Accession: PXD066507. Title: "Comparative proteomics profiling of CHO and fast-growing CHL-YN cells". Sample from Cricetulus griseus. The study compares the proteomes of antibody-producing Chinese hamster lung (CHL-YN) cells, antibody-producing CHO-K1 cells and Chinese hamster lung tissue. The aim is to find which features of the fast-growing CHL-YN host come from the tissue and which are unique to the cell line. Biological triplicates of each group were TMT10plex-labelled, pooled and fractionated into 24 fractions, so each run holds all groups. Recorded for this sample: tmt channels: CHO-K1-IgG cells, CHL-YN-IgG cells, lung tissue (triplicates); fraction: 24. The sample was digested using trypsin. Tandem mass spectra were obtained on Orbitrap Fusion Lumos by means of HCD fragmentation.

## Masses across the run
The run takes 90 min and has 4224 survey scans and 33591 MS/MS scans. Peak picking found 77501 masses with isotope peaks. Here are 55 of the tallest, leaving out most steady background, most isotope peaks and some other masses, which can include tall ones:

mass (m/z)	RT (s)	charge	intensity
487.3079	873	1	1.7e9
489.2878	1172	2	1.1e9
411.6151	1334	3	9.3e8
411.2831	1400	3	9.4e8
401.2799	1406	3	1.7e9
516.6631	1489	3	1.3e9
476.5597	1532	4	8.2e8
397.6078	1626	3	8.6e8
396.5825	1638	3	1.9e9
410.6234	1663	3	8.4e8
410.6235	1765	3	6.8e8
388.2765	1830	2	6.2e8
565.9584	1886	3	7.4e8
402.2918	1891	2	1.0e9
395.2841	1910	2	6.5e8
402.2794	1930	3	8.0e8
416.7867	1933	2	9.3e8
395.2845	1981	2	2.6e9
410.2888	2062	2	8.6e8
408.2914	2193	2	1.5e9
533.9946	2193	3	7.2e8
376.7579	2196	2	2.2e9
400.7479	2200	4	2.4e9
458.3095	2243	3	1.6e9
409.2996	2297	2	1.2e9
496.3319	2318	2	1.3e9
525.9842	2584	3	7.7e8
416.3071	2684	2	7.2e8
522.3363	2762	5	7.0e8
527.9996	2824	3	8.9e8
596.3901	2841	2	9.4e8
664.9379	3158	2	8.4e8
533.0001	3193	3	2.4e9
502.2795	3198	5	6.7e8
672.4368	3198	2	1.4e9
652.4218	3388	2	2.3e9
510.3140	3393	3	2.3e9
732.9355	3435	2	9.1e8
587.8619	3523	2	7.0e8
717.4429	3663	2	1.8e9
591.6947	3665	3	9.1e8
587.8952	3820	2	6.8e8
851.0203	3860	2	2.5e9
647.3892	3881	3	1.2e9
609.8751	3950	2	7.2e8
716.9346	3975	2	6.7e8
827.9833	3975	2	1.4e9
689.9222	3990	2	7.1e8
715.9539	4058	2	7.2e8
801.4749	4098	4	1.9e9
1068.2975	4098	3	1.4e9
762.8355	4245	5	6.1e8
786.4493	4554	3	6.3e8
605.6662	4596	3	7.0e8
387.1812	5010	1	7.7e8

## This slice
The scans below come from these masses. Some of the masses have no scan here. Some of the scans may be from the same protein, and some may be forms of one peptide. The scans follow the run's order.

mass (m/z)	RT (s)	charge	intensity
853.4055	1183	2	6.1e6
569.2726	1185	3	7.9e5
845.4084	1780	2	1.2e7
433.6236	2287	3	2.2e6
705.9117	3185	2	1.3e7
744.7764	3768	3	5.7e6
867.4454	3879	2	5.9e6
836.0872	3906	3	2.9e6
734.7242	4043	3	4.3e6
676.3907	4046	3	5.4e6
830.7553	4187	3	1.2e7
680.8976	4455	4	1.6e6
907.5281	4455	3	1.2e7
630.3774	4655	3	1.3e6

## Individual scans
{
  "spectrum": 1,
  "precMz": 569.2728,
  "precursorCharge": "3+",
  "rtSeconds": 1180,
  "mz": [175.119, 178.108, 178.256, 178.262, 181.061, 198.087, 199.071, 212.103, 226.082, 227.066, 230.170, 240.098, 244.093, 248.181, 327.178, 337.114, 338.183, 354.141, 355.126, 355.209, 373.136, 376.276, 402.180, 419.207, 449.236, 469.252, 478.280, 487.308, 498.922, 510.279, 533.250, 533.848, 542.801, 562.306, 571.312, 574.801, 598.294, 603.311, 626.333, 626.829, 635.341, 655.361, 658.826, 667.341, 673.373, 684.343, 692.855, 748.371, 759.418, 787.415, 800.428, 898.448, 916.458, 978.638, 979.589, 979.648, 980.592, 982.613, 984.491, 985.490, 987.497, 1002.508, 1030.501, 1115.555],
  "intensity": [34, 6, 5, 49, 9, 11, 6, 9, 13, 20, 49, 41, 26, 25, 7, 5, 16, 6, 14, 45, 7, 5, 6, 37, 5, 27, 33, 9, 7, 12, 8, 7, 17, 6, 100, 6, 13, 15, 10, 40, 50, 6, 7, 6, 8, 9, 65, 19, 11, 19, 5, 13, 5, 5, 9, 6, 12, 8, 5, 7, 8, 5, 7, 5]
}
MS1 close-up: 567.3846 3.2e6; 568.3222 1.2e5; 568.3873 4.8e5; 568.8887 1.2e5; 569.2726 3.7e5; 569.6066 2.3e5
Proposed peptide: (+42.01)-SQDQGEK(+229.16)ENPM(+15.99)R (near certain, 99%)
Protein: Elongin-A (Rpl11, A0A8C2MP66)
Assigned peaks:
y1: 175.12
whole tag: 230.17
b2-H2O: 240.10
b3-H2O: 355.13
y3-CH4SO: 355.21
b3: 373.14
y3-NH3: 402.18
y3: 419.21
y4-CH4SO: 469.25
y6-CH4SO++: 478.28
y6++: 510.28
y4: 533.25
y7-CH4SO++: 542.80
y8-CH4SO++: 571.31
y7++: 574.80
y5-CH4SO: 598.29
y8++: 603.31
y9-CH4SO++: 635.34
y9-NH3++: 658.83
y9++: 667.34

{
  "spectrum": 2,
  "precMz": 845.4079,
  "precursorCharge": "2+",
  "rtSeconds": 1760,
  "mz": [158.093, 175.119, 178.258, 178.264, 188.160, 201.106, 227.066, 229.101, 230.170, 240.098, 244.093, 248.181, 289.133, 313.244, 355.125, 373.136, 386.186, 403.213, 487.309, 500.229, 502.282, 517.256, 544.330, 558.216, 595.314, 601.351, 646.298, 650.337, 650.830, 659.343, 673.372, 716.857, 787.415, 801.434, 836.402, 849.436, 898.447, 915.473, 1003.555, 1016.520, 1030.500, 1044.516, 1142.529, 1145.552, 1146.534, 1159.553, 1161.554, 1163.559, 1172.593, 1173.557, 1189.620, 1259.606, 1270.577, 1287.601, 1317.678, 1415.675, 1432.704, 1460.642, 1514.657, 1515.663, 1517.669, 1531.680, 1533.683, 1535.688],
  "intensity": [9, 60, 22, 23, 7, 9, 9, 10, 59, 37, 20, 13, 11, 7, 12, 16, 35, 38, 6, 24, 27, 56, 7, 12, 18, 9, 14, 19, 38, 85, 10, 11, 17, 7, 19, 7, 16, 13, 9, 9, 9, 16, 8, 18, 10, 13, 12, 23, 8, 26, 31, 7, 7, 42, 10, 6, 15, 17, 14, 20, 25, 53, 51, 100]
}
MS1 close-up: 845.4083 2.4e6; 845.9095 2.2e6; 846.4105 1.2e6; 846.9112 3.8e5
Compared with scan 1, this peptide measures about 16.00 Da lighter. The peaks in common include that scan's b3 and y1. Moved by the same mass, divided by the ion's charge: scan 1's y3 to 403.21, y4 to 517.26, y6++ to 502.28, y8++ to 595.31, y9++ to 659.34.
Proposed peptide: (+42.01)-SQDQGEK(+229.16)ENPMR (near certain, 99%)
Protein: Elongin-A (Rpl11, A0A8C2MP66)
Assigned peaks:
y1-NH3: 158.09
y1: 175.12
int. PM-CO: 201.11
int. PM: 229.10
whole tag: 230.17
b2-H2O: 240.10
int. QD: 244.09
y2-NH3: 289.13
b3-H2O: 355.13
b3: 373.14
y3-NH3: 386.19
y3: 403.21
int. EK(+229.16): 487.31
y4-NH3: 500.23
y6++: 502.28
y4: 517.26
int. GEK(+229.16): 544.33
b5: 558.22
y8++: 595.31
int. K(+229.16)EN: 601.35
y5: 646.30
y9-H2O++: 650.34
y9-NH3++: 650.83
y9++: 659.34
int. GEK(+229.16)E: 673.37
y10++: 716.86
precursor-H2O++: 836.40
y6: 1003.56
a7: 1016.52
b7: 1044.52
y8-NH3: 1172.59
b8: 1173.56
y8: 1189.62
a9: 1259.61
b9-NH3: 1270.58
b9: 1287.60
y9: 1317.68
y10-NH3: 1415.68
y10: 1432.70

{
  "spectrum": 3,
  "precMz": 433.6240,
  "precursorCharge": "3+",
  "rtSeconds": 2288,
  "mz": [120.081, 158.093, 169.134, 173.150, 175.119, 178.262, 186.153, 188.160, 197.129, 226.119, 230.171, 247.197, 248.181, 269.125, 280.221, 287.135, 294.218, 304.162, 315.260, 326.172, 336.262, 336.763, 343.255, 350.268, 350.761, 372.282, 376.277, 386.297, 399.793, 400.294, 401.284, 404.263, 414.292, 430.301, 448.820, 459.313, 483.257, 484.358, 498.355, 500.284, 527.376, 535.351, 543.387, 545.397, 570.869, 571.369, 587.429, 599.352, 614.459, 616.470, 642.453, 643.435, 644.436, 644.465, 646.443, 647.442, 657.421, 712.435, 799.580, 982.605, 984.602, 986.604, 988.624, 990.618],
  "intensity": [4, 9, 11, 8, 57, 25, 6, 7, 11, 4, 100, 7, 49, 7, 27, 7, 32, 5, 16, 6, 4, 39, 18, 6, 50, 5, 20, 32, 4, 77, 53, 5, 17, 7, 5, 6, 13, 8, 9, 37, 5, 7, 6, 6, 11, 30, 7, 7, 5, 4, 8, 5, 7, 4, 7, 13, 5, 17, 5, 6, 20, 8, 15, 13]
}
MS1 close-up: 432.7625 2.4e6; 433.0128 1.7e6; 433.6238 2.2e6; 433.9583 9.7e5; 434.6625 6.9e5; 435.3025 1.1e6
Proposed peptide: (+229.16)-K(+229.16)LVPVER (near certain, 99%)
Protein: Elongin-A (Rpl11, A0A8C2MP66)
Assigned peaks:
y1-NH3: 158.09
y1: 175.12
whole tag: 230.17
y2-NH3: 287.14
b1++: 294.22
y2: 304.16
int. PVE: 326.17
b2++: 350.76
b3++: 400.29
b4++: 448.82
y4-NH3: 483.26
b5++: 498.36
y4: 500.28
b1: 587.43
y5: 599.35
y6: 712.44
b3: 799.58

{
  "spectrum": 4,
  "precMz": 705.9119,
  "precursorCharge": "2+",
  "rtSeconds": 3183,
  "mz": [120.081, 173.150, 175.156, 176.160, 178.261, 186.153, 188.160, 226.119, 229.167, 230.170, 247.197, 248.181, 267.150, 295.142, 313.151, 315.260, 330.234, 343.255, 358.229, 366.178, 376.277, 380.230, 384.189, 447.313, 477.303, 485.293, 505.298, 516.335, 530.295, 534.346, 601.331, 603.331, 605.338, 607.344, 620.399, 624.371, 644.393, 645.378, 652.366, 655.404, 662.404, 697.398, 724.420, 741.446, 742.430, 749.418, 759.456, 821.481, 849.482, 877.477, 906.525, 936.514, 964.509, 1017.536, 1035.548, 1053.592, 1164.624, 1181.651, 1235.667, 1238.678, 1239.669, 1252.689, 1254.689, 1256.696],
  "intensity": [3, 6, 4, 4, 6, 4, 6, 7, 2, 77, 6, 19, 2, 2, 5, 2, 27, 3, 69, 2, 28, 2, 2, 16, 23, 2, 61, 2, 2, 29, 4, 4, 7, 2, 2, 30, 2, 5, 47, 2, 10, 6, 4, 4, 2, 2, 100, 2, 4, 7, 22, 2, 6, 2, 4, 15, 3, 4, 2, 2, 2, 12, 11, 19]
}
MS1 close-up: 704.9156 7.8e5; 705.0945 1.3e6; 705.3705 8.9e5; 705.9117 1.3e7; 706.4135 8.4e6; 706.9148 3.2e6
Proposed peptide: (+229.16)-QFFPQSAK(+229.16) (near certain, 99%)
Protein: Lipase (Lipa, G3HQY6)
Assigned peaks:
Imm-F: 120.08
int. PQ: 226.12
whole tag: 230.17
int. FF-CO: 267.15
int. FF: 295.14
int. PQS: 313.15
a1: 330.23
b1: 358.23
y1: 376.28
y5++: 380.23
int. PQSA: 384.19
y2: 447.31
a2: 477.30
b2: 505.30
y3-H2O: 516.34
y3: 534.35
a3: 624.37
y4-H2O: 644.39
y4-NH3: 645.38
b3: 652.37
y4: 662.40
precursor-NH3++: 697.40
y5-H2O: 741.45
y5-NH3: 742.43
b4: 749.42
y5: 759.46
a5: 849.48
b5: 877.48
y6: 906.53
a6: 936.51
b6: 964.51
b7-H2O: 1017.54
b7: 1035.55
y7: 1053.59

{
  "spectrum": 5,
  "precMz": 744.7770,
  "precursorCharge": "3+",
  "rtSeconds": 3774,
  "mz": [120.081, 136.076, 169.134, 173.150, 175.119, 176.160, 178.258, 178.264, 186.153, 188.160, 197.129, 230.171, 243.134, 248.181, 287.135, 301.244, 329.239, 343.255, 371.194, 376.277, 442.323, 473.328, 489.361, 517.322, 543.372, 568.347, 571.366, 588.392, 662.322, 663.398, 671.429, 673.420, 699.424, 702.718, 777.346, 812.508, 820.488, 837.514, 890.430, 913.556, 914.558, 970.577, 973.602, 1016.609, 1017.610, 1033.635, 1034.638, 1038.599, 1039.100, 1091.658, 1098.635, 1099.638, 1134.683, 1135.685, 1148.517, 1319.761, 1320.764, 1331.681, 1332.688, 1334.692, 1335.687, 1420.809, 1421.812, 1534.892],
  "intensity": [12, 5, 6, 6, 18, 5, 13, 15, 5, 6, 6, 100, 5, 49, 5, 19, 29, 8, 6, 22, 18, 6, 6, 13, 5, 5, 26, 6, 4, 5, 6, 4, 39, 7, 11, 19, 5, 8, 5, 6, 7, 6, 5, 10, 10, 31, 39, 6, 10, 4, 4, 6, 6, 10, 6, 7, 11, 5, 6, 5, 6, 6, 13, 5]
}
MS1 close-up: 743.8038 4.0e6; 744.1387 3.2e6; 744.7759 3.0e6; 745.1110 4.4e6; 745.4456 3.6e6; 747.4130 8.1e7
Proposed peptide: (+229.16)-VLEQLTGQTPVFSK(+229.16)AR (near certain, 99%)
Protein: Elongin-A (Rpl11, A0A8C2MP66)
Assigned peaks:
Imm-F: 120.08
y1: 175.12
whole tag: 230.17
int. TGQ: 287.14
a1: 301.24
b1: 329.24
int. LEQ: 371.19
b2: 442.32
y7++: 517.32
a3: 543.37
b3: 571.37
a4: 671.43
y4-NH3: 673.42
b4: 699.42
b5: 812.51
y5-NH3: 820.49
y5: 837.51
b6: 913.56
b6 M+1: 914.56
b7: 970.58
y7-NH3: 1016.61
y7-NH3 M+1: 1017.61
y7: 1033.64
y7 M+1: 1034.64
b8: 1098.64
b8 M+1: 1099.64
y8: 1134.68
y10: 1319.76
y10 M+1: 1320.76
y11: 1420.81

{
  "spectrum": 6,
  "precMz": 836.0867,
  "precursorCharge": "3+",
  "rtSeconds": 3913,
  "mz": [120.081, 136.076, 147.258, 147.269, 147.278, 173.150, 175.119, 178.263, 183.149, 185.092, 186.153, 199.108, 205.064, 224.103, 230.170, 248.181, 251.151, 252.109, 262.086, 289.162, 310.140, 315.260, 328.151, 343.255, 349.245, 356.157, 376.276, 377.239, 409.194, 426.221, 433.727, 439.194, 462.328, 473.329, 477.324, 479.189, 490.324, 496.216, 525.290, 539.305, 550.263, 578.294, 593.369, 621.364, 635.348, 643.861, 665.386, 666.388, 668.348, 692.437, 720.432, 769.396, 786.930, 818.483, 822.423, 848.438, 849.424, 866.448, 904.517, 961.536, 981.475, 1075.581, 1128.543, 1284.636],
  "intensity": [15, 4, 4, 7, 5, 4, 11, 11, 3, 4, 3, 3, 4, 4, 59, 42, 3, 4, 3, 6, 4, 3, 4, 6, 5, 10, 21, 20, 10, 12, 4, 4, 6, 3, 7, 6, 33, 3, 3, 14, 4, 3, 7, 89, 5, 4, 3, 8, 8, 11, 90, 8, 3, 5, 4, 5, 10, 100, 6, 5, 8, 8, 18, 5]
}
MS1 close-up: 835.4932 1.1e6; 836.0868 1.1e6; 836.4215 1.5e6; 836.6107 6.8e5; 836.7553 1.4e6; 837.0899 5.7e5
Proposed peptide: (+229.16)-FIMVPSGNM(+15.99)GVFDPTEIHNR (near certain, 99%)
Protein: Protein cornichon homolog 4 isoform X2 (Cnih4, A0A9J7G2Q8)
Assigned peaks:
Imm-F: 120.08
y1: 175.12
int. PS: 185.09
int. PT: 199.11
int. M(+15.99)G: 205.06
whole tag: 230.17
int. IH: 251.15
int. HN: 252.11
int. NM(+15.99): 262.09
y2: 289.16
int. PTE-H2O: 310.14
int. PTE: 328.15
a1: 349.25
int. PSGN: 356.16
b1: 377.24
y3-NH3: 409.19
y3: 426.22
y7++: 433.73
a2: 462.33
b2: 490.32
y4: 539.31
int. PTEIH: 578.29
a3: 593.37
b3: 621.36
y5: 668.35
a4: 692.44
b4: 720.43
y6: 769.40
y7-H2O: 848.44
y7-NH3: 849.42
y7: 866.45
b6: 904.52
b7: 961.54
y8: 981.48
b8: 1075.58
y9: 1128.54
y11: 1284.64

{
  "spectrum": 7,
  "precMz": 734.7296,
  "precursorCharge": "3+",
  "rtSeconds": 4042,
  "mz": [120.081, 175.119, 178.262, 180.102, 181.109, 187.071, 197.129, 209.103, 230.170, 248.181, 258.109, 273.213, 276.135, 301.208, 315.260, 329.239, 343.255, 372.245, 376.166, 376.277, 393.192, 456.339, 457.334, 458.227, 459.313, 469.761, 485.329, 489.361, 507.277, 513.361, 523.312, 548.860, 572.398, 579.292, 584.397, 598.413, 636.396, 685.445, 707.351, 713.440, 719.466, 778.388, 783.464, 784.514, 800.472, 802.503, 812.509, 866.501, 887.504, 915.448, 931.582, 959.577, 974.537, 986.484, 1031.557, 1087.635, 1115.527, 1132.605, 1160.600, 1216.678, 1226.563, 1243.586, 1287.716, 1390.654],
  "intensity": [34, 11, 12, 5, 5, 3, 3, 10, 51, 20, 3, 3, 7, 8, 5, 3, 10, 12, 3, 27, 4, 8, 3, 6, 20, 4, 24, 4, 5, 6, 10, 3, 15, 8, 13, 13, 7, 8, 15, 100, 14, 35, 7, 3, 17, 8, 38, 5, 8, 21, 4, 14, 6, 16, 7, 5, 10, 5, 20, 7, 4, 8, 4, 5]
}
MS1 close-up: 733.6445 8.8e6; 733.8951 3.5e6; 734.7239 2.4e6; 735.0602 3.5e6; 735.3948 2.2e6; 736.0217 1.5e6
Proposed peptide: (+229.16)-AALLDVFQEAHAQSVSMR (very likely, 90%)
Protein: DNA replication licensing factor MCM3 (Mcm3, A0A8C2LRD7)
Assigned peaks:
Imm-F: 120.08
y1: 175.12
int. AH-CO: 181.11
int. AH: 209.10
whole tag: 230.17
int. QE: 258.11
a1: 273.21
int. FQ: 276.14
b1: 301.21
b2: 372.25
y3-NH3: 376.17
y3: 393.19
a3: 457.33
y8++: 458.23
b3: 485.33
y5: 579.29
b4: 598.41
a5: 685.45
y6: 707.35
b5: 713.44
y7: 778.39
a6: 784.51
b6: 812.51
y8: 915.45
a7: 931.58
b7: 959.58
y9: 986.48
b8: 1087.64
y10: 1115.53
b9: 1216.68
y11-NH3: 1226.56
y11: 1243.59
b10: 1287.72
y12: 1390.65

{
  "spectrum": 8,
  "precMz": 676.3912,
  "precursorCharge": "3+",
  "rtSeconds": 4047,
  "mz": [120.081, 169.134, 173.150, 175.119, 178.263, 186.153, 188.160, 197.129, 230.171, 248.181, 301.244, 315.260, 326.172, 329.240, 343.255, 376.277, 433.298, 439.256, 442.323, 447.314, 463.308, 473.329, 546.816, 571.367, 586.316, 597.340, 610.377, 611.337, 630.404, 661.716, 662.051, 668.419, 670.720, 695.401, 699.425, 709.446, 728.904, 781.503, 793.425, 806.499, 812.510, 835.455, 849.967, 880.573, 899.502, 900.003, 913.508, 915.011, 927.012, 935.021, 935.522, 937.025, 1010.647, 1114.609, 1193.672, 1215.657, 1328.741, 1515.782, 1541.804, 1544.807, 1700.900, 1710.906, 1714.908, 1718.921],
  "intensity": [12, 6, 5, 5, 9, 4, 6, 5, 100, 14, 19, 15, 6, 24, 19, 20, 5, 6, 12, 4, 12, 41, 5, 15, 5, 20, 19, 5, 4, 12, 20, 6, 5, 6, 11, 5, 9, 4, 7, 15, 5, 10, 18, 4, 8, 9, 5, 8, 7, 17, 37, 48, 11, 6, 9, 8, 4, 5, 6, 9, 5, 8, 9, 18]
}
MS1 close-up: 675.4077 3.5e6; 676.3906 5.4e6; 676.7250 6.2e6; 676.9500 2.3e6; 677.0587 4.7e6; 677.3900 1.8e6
Proposed peptide: none found

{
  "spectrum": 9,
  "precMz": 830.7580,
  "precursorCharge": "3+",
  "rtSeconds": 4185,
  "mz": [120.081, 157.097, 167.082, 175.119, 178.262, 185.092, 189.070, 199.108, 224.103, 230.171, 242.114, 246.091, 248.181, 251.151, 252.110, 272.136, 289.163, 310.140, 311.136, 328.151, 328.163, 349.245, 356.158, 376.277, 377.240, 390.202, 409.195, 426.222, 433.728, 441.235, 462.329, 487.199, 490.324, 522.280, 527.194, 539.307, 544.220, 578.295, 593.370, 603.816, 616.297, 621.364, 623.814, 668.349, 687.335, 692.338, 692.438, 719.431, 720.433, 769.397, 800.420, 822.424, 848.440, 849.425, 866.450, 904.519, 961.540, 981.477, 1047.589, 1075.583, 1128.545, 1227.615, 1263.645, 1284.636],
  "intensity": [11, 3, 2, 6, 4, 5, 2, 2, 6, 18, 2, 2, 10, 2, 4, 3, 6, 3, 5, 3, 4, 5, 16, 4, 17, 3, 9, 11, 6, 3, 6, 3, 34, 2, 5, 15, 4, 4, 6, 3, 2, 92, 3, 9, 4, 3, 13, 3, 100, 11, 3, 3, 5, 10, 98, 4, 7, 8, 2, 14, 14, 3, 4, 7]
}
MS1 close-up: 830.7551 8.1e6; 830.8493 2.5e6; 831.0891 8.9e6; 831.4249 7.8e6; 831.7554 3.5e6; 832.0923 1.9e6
Relative to scan 6, the neutral mass is about 15.99 Da lighter. Recurring here: scan 6's y4, y5, y6, y7, y7++, y8, y9 and y11.
Proposed peptide: (+229.16)-FIMVPSGNMGVFDPTEIHNR (near certain, 99%)
Protein: Protein cornichon homolog 4 isoform X2 (Cnih4, A0A9J7G2Q8)
Assigned peaks:
Imm-F: 120.08
int. GV: 157.10
int. PS-H2O: 167.08
y1: 175.12
int. PS: 185.09
int. MG: 189.07
int. PT: 199.11
int. PSG-H2O: 224.10
whole tag: 230.17
int. PSG: 242.11
int. NM: 246.09
int. IH: 251.15
int. HN: 252.11
y2-NH3: 272.14
y2: 289.16
int. PTE-H2O: 310.14
int. PTE: 328.15
a1: 349.25
int. PSGN: 356.16
b1: 377.24
y3-NH3: 409.20
y3: 426.22
y7++: 433.73
int. PTEI: 441.24
a2: 462.33
int. PSGNM: 487.20
b2: 490.32
y4-NH3: 522.28
y4: 539.31
int. PSGNMG: 544.22
int. PTEIH: 578.30
a3: 593.37
b3: 621.36
y5: 668.35
int. PTEIHN: 692.34
a4: 692.44
b4: 720.43
y6: 769.40
y7-H2O: 848.44
y7-NH3: 849.43
y7: 866.45
b6: 904.52
b7: 961.54
y8: 981.48
a8: 1047.59
b8: 1075.58
y9: 1128.55
y10: 1227.62
b10: 1263.65
y11: 1284.64

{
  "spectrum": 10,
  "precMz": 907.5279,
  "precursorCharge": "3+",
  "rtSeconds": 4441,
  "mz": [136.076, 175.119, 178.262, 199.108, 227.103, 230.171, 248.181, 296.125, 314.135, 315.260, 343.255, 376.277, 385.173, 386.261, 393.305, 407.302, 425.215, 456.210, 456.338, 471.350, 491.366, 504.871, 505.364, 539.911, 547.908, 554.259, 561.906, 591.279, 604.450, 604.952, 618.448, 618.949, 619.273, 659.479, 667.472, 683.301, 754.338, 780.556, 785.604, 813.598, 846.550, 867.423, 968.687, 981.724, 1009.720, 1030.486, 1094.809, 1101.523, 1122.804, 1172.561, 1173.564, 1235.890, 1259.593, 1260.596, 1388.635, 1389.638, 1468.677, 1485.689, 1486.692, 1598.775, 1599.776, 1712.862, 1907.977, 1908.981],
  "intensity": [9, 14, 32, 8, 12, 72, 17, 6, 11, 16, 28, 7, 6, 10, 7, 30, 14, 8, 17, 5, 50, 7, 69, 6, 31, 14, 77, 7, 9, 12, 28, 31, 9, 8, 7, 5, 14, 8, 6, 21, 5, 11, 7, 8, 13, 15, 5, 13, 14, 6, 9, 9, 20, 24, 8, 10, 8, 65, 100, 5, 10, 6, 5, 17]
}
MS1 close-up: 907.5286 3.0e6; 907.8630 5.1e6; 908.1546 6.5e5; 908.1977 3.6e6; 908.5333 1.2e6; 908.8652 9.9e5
Proposed peptide: (+229.16)-IIK(+229.16)PVLIPESAAYIAEEYSR (near certain, 99%)
Protein: DNA replication licensing factor MCM3 (Mcm3, A0A8C2LRD7)
Assigned peaks:
Imm-Y: 136.08
y1: 175.12
int. PE-CO: 199.11
int. PE: 227.10
whole tag: 230.17
int. PES-H2O: 296.13
int. PES: 314.14
a1: 315.26
b1: 343.26
int. PESA: 385.17
b3++: 407.30
y3: 425.22
int. PESAA: 456.21
b2: 456.34
int. IK(+229.16): 471.35
b5++: 505.36
y4: 554.26
b6++: 561.91
b7++: 618.45
b7++ M+1: 618.95
int. PESAAY: 619.27
int. IK(+229.16)PV: 667.47
y5: 683.30
y6: 754.34
a3: 785.60
b3: 813.60
y7: 867.42
a5: 981.72
b5: 1009.72
y8: 1030.49
a6: 1094.81
y9: 1101.52
b6: 1122.80
y10: 1172.56
y10 M+1: 1173.56
b7: 1235.89
y11: 1259.59
y11 M+1: 1260.60
y12: 1388.64
y12 M+1: 1389.64
y13: 1485.69
y13 M+1: 1486.69
y14: 1598.78
y14 M+1: 1599.78
y17: 1907.98

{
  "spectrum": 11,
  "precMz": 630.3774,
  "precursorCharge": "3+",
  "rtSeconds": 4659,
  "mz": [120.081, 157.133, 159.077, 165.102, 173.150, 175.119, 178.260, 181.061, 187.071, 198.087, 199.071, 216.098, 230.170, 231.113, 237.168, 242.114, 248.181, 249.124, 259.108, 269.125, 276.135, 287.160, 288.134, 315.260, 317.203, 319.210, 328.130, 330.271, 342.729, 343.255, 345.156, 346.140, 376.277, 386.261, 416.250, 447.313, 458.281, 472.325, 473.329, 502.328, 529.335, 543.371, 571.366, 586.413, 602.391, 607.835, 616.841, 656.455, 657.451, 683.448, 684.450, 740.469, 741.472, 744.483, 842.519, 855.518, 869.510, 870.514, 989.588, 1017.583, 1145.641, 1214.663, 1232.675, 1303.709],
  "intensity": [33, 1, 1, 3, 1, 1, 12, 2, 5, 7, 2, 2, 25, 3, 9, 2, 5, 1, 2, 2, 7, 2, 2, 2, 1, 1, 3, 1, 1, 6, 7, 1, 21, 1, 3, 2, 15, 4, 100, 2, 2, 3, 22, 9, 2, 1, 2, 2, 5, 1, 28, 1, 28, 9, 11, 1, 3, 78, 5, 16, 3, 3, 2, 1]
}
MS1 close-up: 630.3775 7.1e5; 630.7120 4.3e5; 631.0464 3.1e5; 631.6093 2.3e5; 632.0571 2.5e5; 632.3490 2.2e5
Proposed peptide: (+229.16)-IDLLGEFQSALPK(+229.16) (near certain, 99%)
Protein: Interferon-stimulated 20 kDa exonuclease-like 2 (Isg20l2, G3HG73)
Assigned peaks:
Imm-F: 120.08
int. SA: 159.08
int. GE: 187.07
int. QS-H2O: 198.09
int. QS: 216.10
whole tag: 230.17
y2++: 237.17
int. FQ: 276.14
a1: 315.26
b1: 343.26
y1: 376.28
b2: 458.28
y2: 473.33
a3: 543.37
b3: 571.37
y3: 586.41
a4: 656.46
y4: 657.45
b4: 684.45
b5: 741.47
y5: 744.48
a6: 842.52
y6-NH3: 855.52
b6: 870.51
a7: 989.59
b7: 1017.58
b8: 1145.64
b9-H2O: 1214.66
b9: 1232.68
b10: 1303.71

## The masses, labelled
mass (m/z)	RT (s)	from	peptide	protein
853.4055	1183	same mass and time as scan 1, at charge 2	(+42.01)-SQDQGEK(+229.16)ENPM(+15.99)R	Rpl11
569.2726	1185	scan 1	(+42.01)-SQDQGEK(+229.16)ENPM(+15.99)R	Rpl11
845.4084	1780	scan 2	(+42.01)-SQDQGEK(+229.16)ENPMR	Rpl11
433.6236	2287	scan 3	(+229.16)-K(+229.16)LVPVER	Rpl11
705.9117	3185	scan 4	(+229.16)-QFFPQSAK(+229.16)	Lipa
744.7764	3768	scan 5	(+229.16)-VLEQLTGQTPVFSK(+229.16)AR	Rpl11
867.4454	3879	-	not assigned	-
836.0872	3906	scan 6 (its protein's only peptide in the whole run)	(+229.16)-FIMVPSGNM(+15.99)GVFDPTEIHNR	Cnih4 (rests on one peptide)
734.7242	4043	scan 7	(+229.16)-AALLDVFQEAHAQSVSMR	Mcm3
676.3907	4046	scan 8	not assigned	-
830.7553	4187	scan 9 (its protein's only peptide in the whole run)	(+229.16)-FIMVPSGNMGVFDPTEIHNR	Cnih4 (rests on one peptide)
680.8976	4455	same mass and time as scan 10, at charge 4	(+229.16)-IIK(+229.16)PVLIPESAAYIAEEYSR	Mcm3
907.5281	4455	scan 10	(+229.16)-IIK(+229.16)PVLIPESAAYIAEEYSR	Mcm3
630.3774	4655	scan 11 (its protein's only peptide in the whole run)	(+229.16)-IDLLGEFQSALPK(+229.16)	Isg20l2 (rests on one peptide)

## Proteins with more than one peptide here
- Scans 1, 2, 3 and 5: 3 peptides of Elongin-A (Rpl11, A0A8C2MP66). These scans cover residues 2-13, 39-54 and 181-187 of its 882 residues.
- Scans 7 and 10: 2 peptides of DNA replication licensing factor MCM3 (Mcm3, A0A8C2LRD7). These scans cover residues 577-596 and 748-765 of its 807 residues.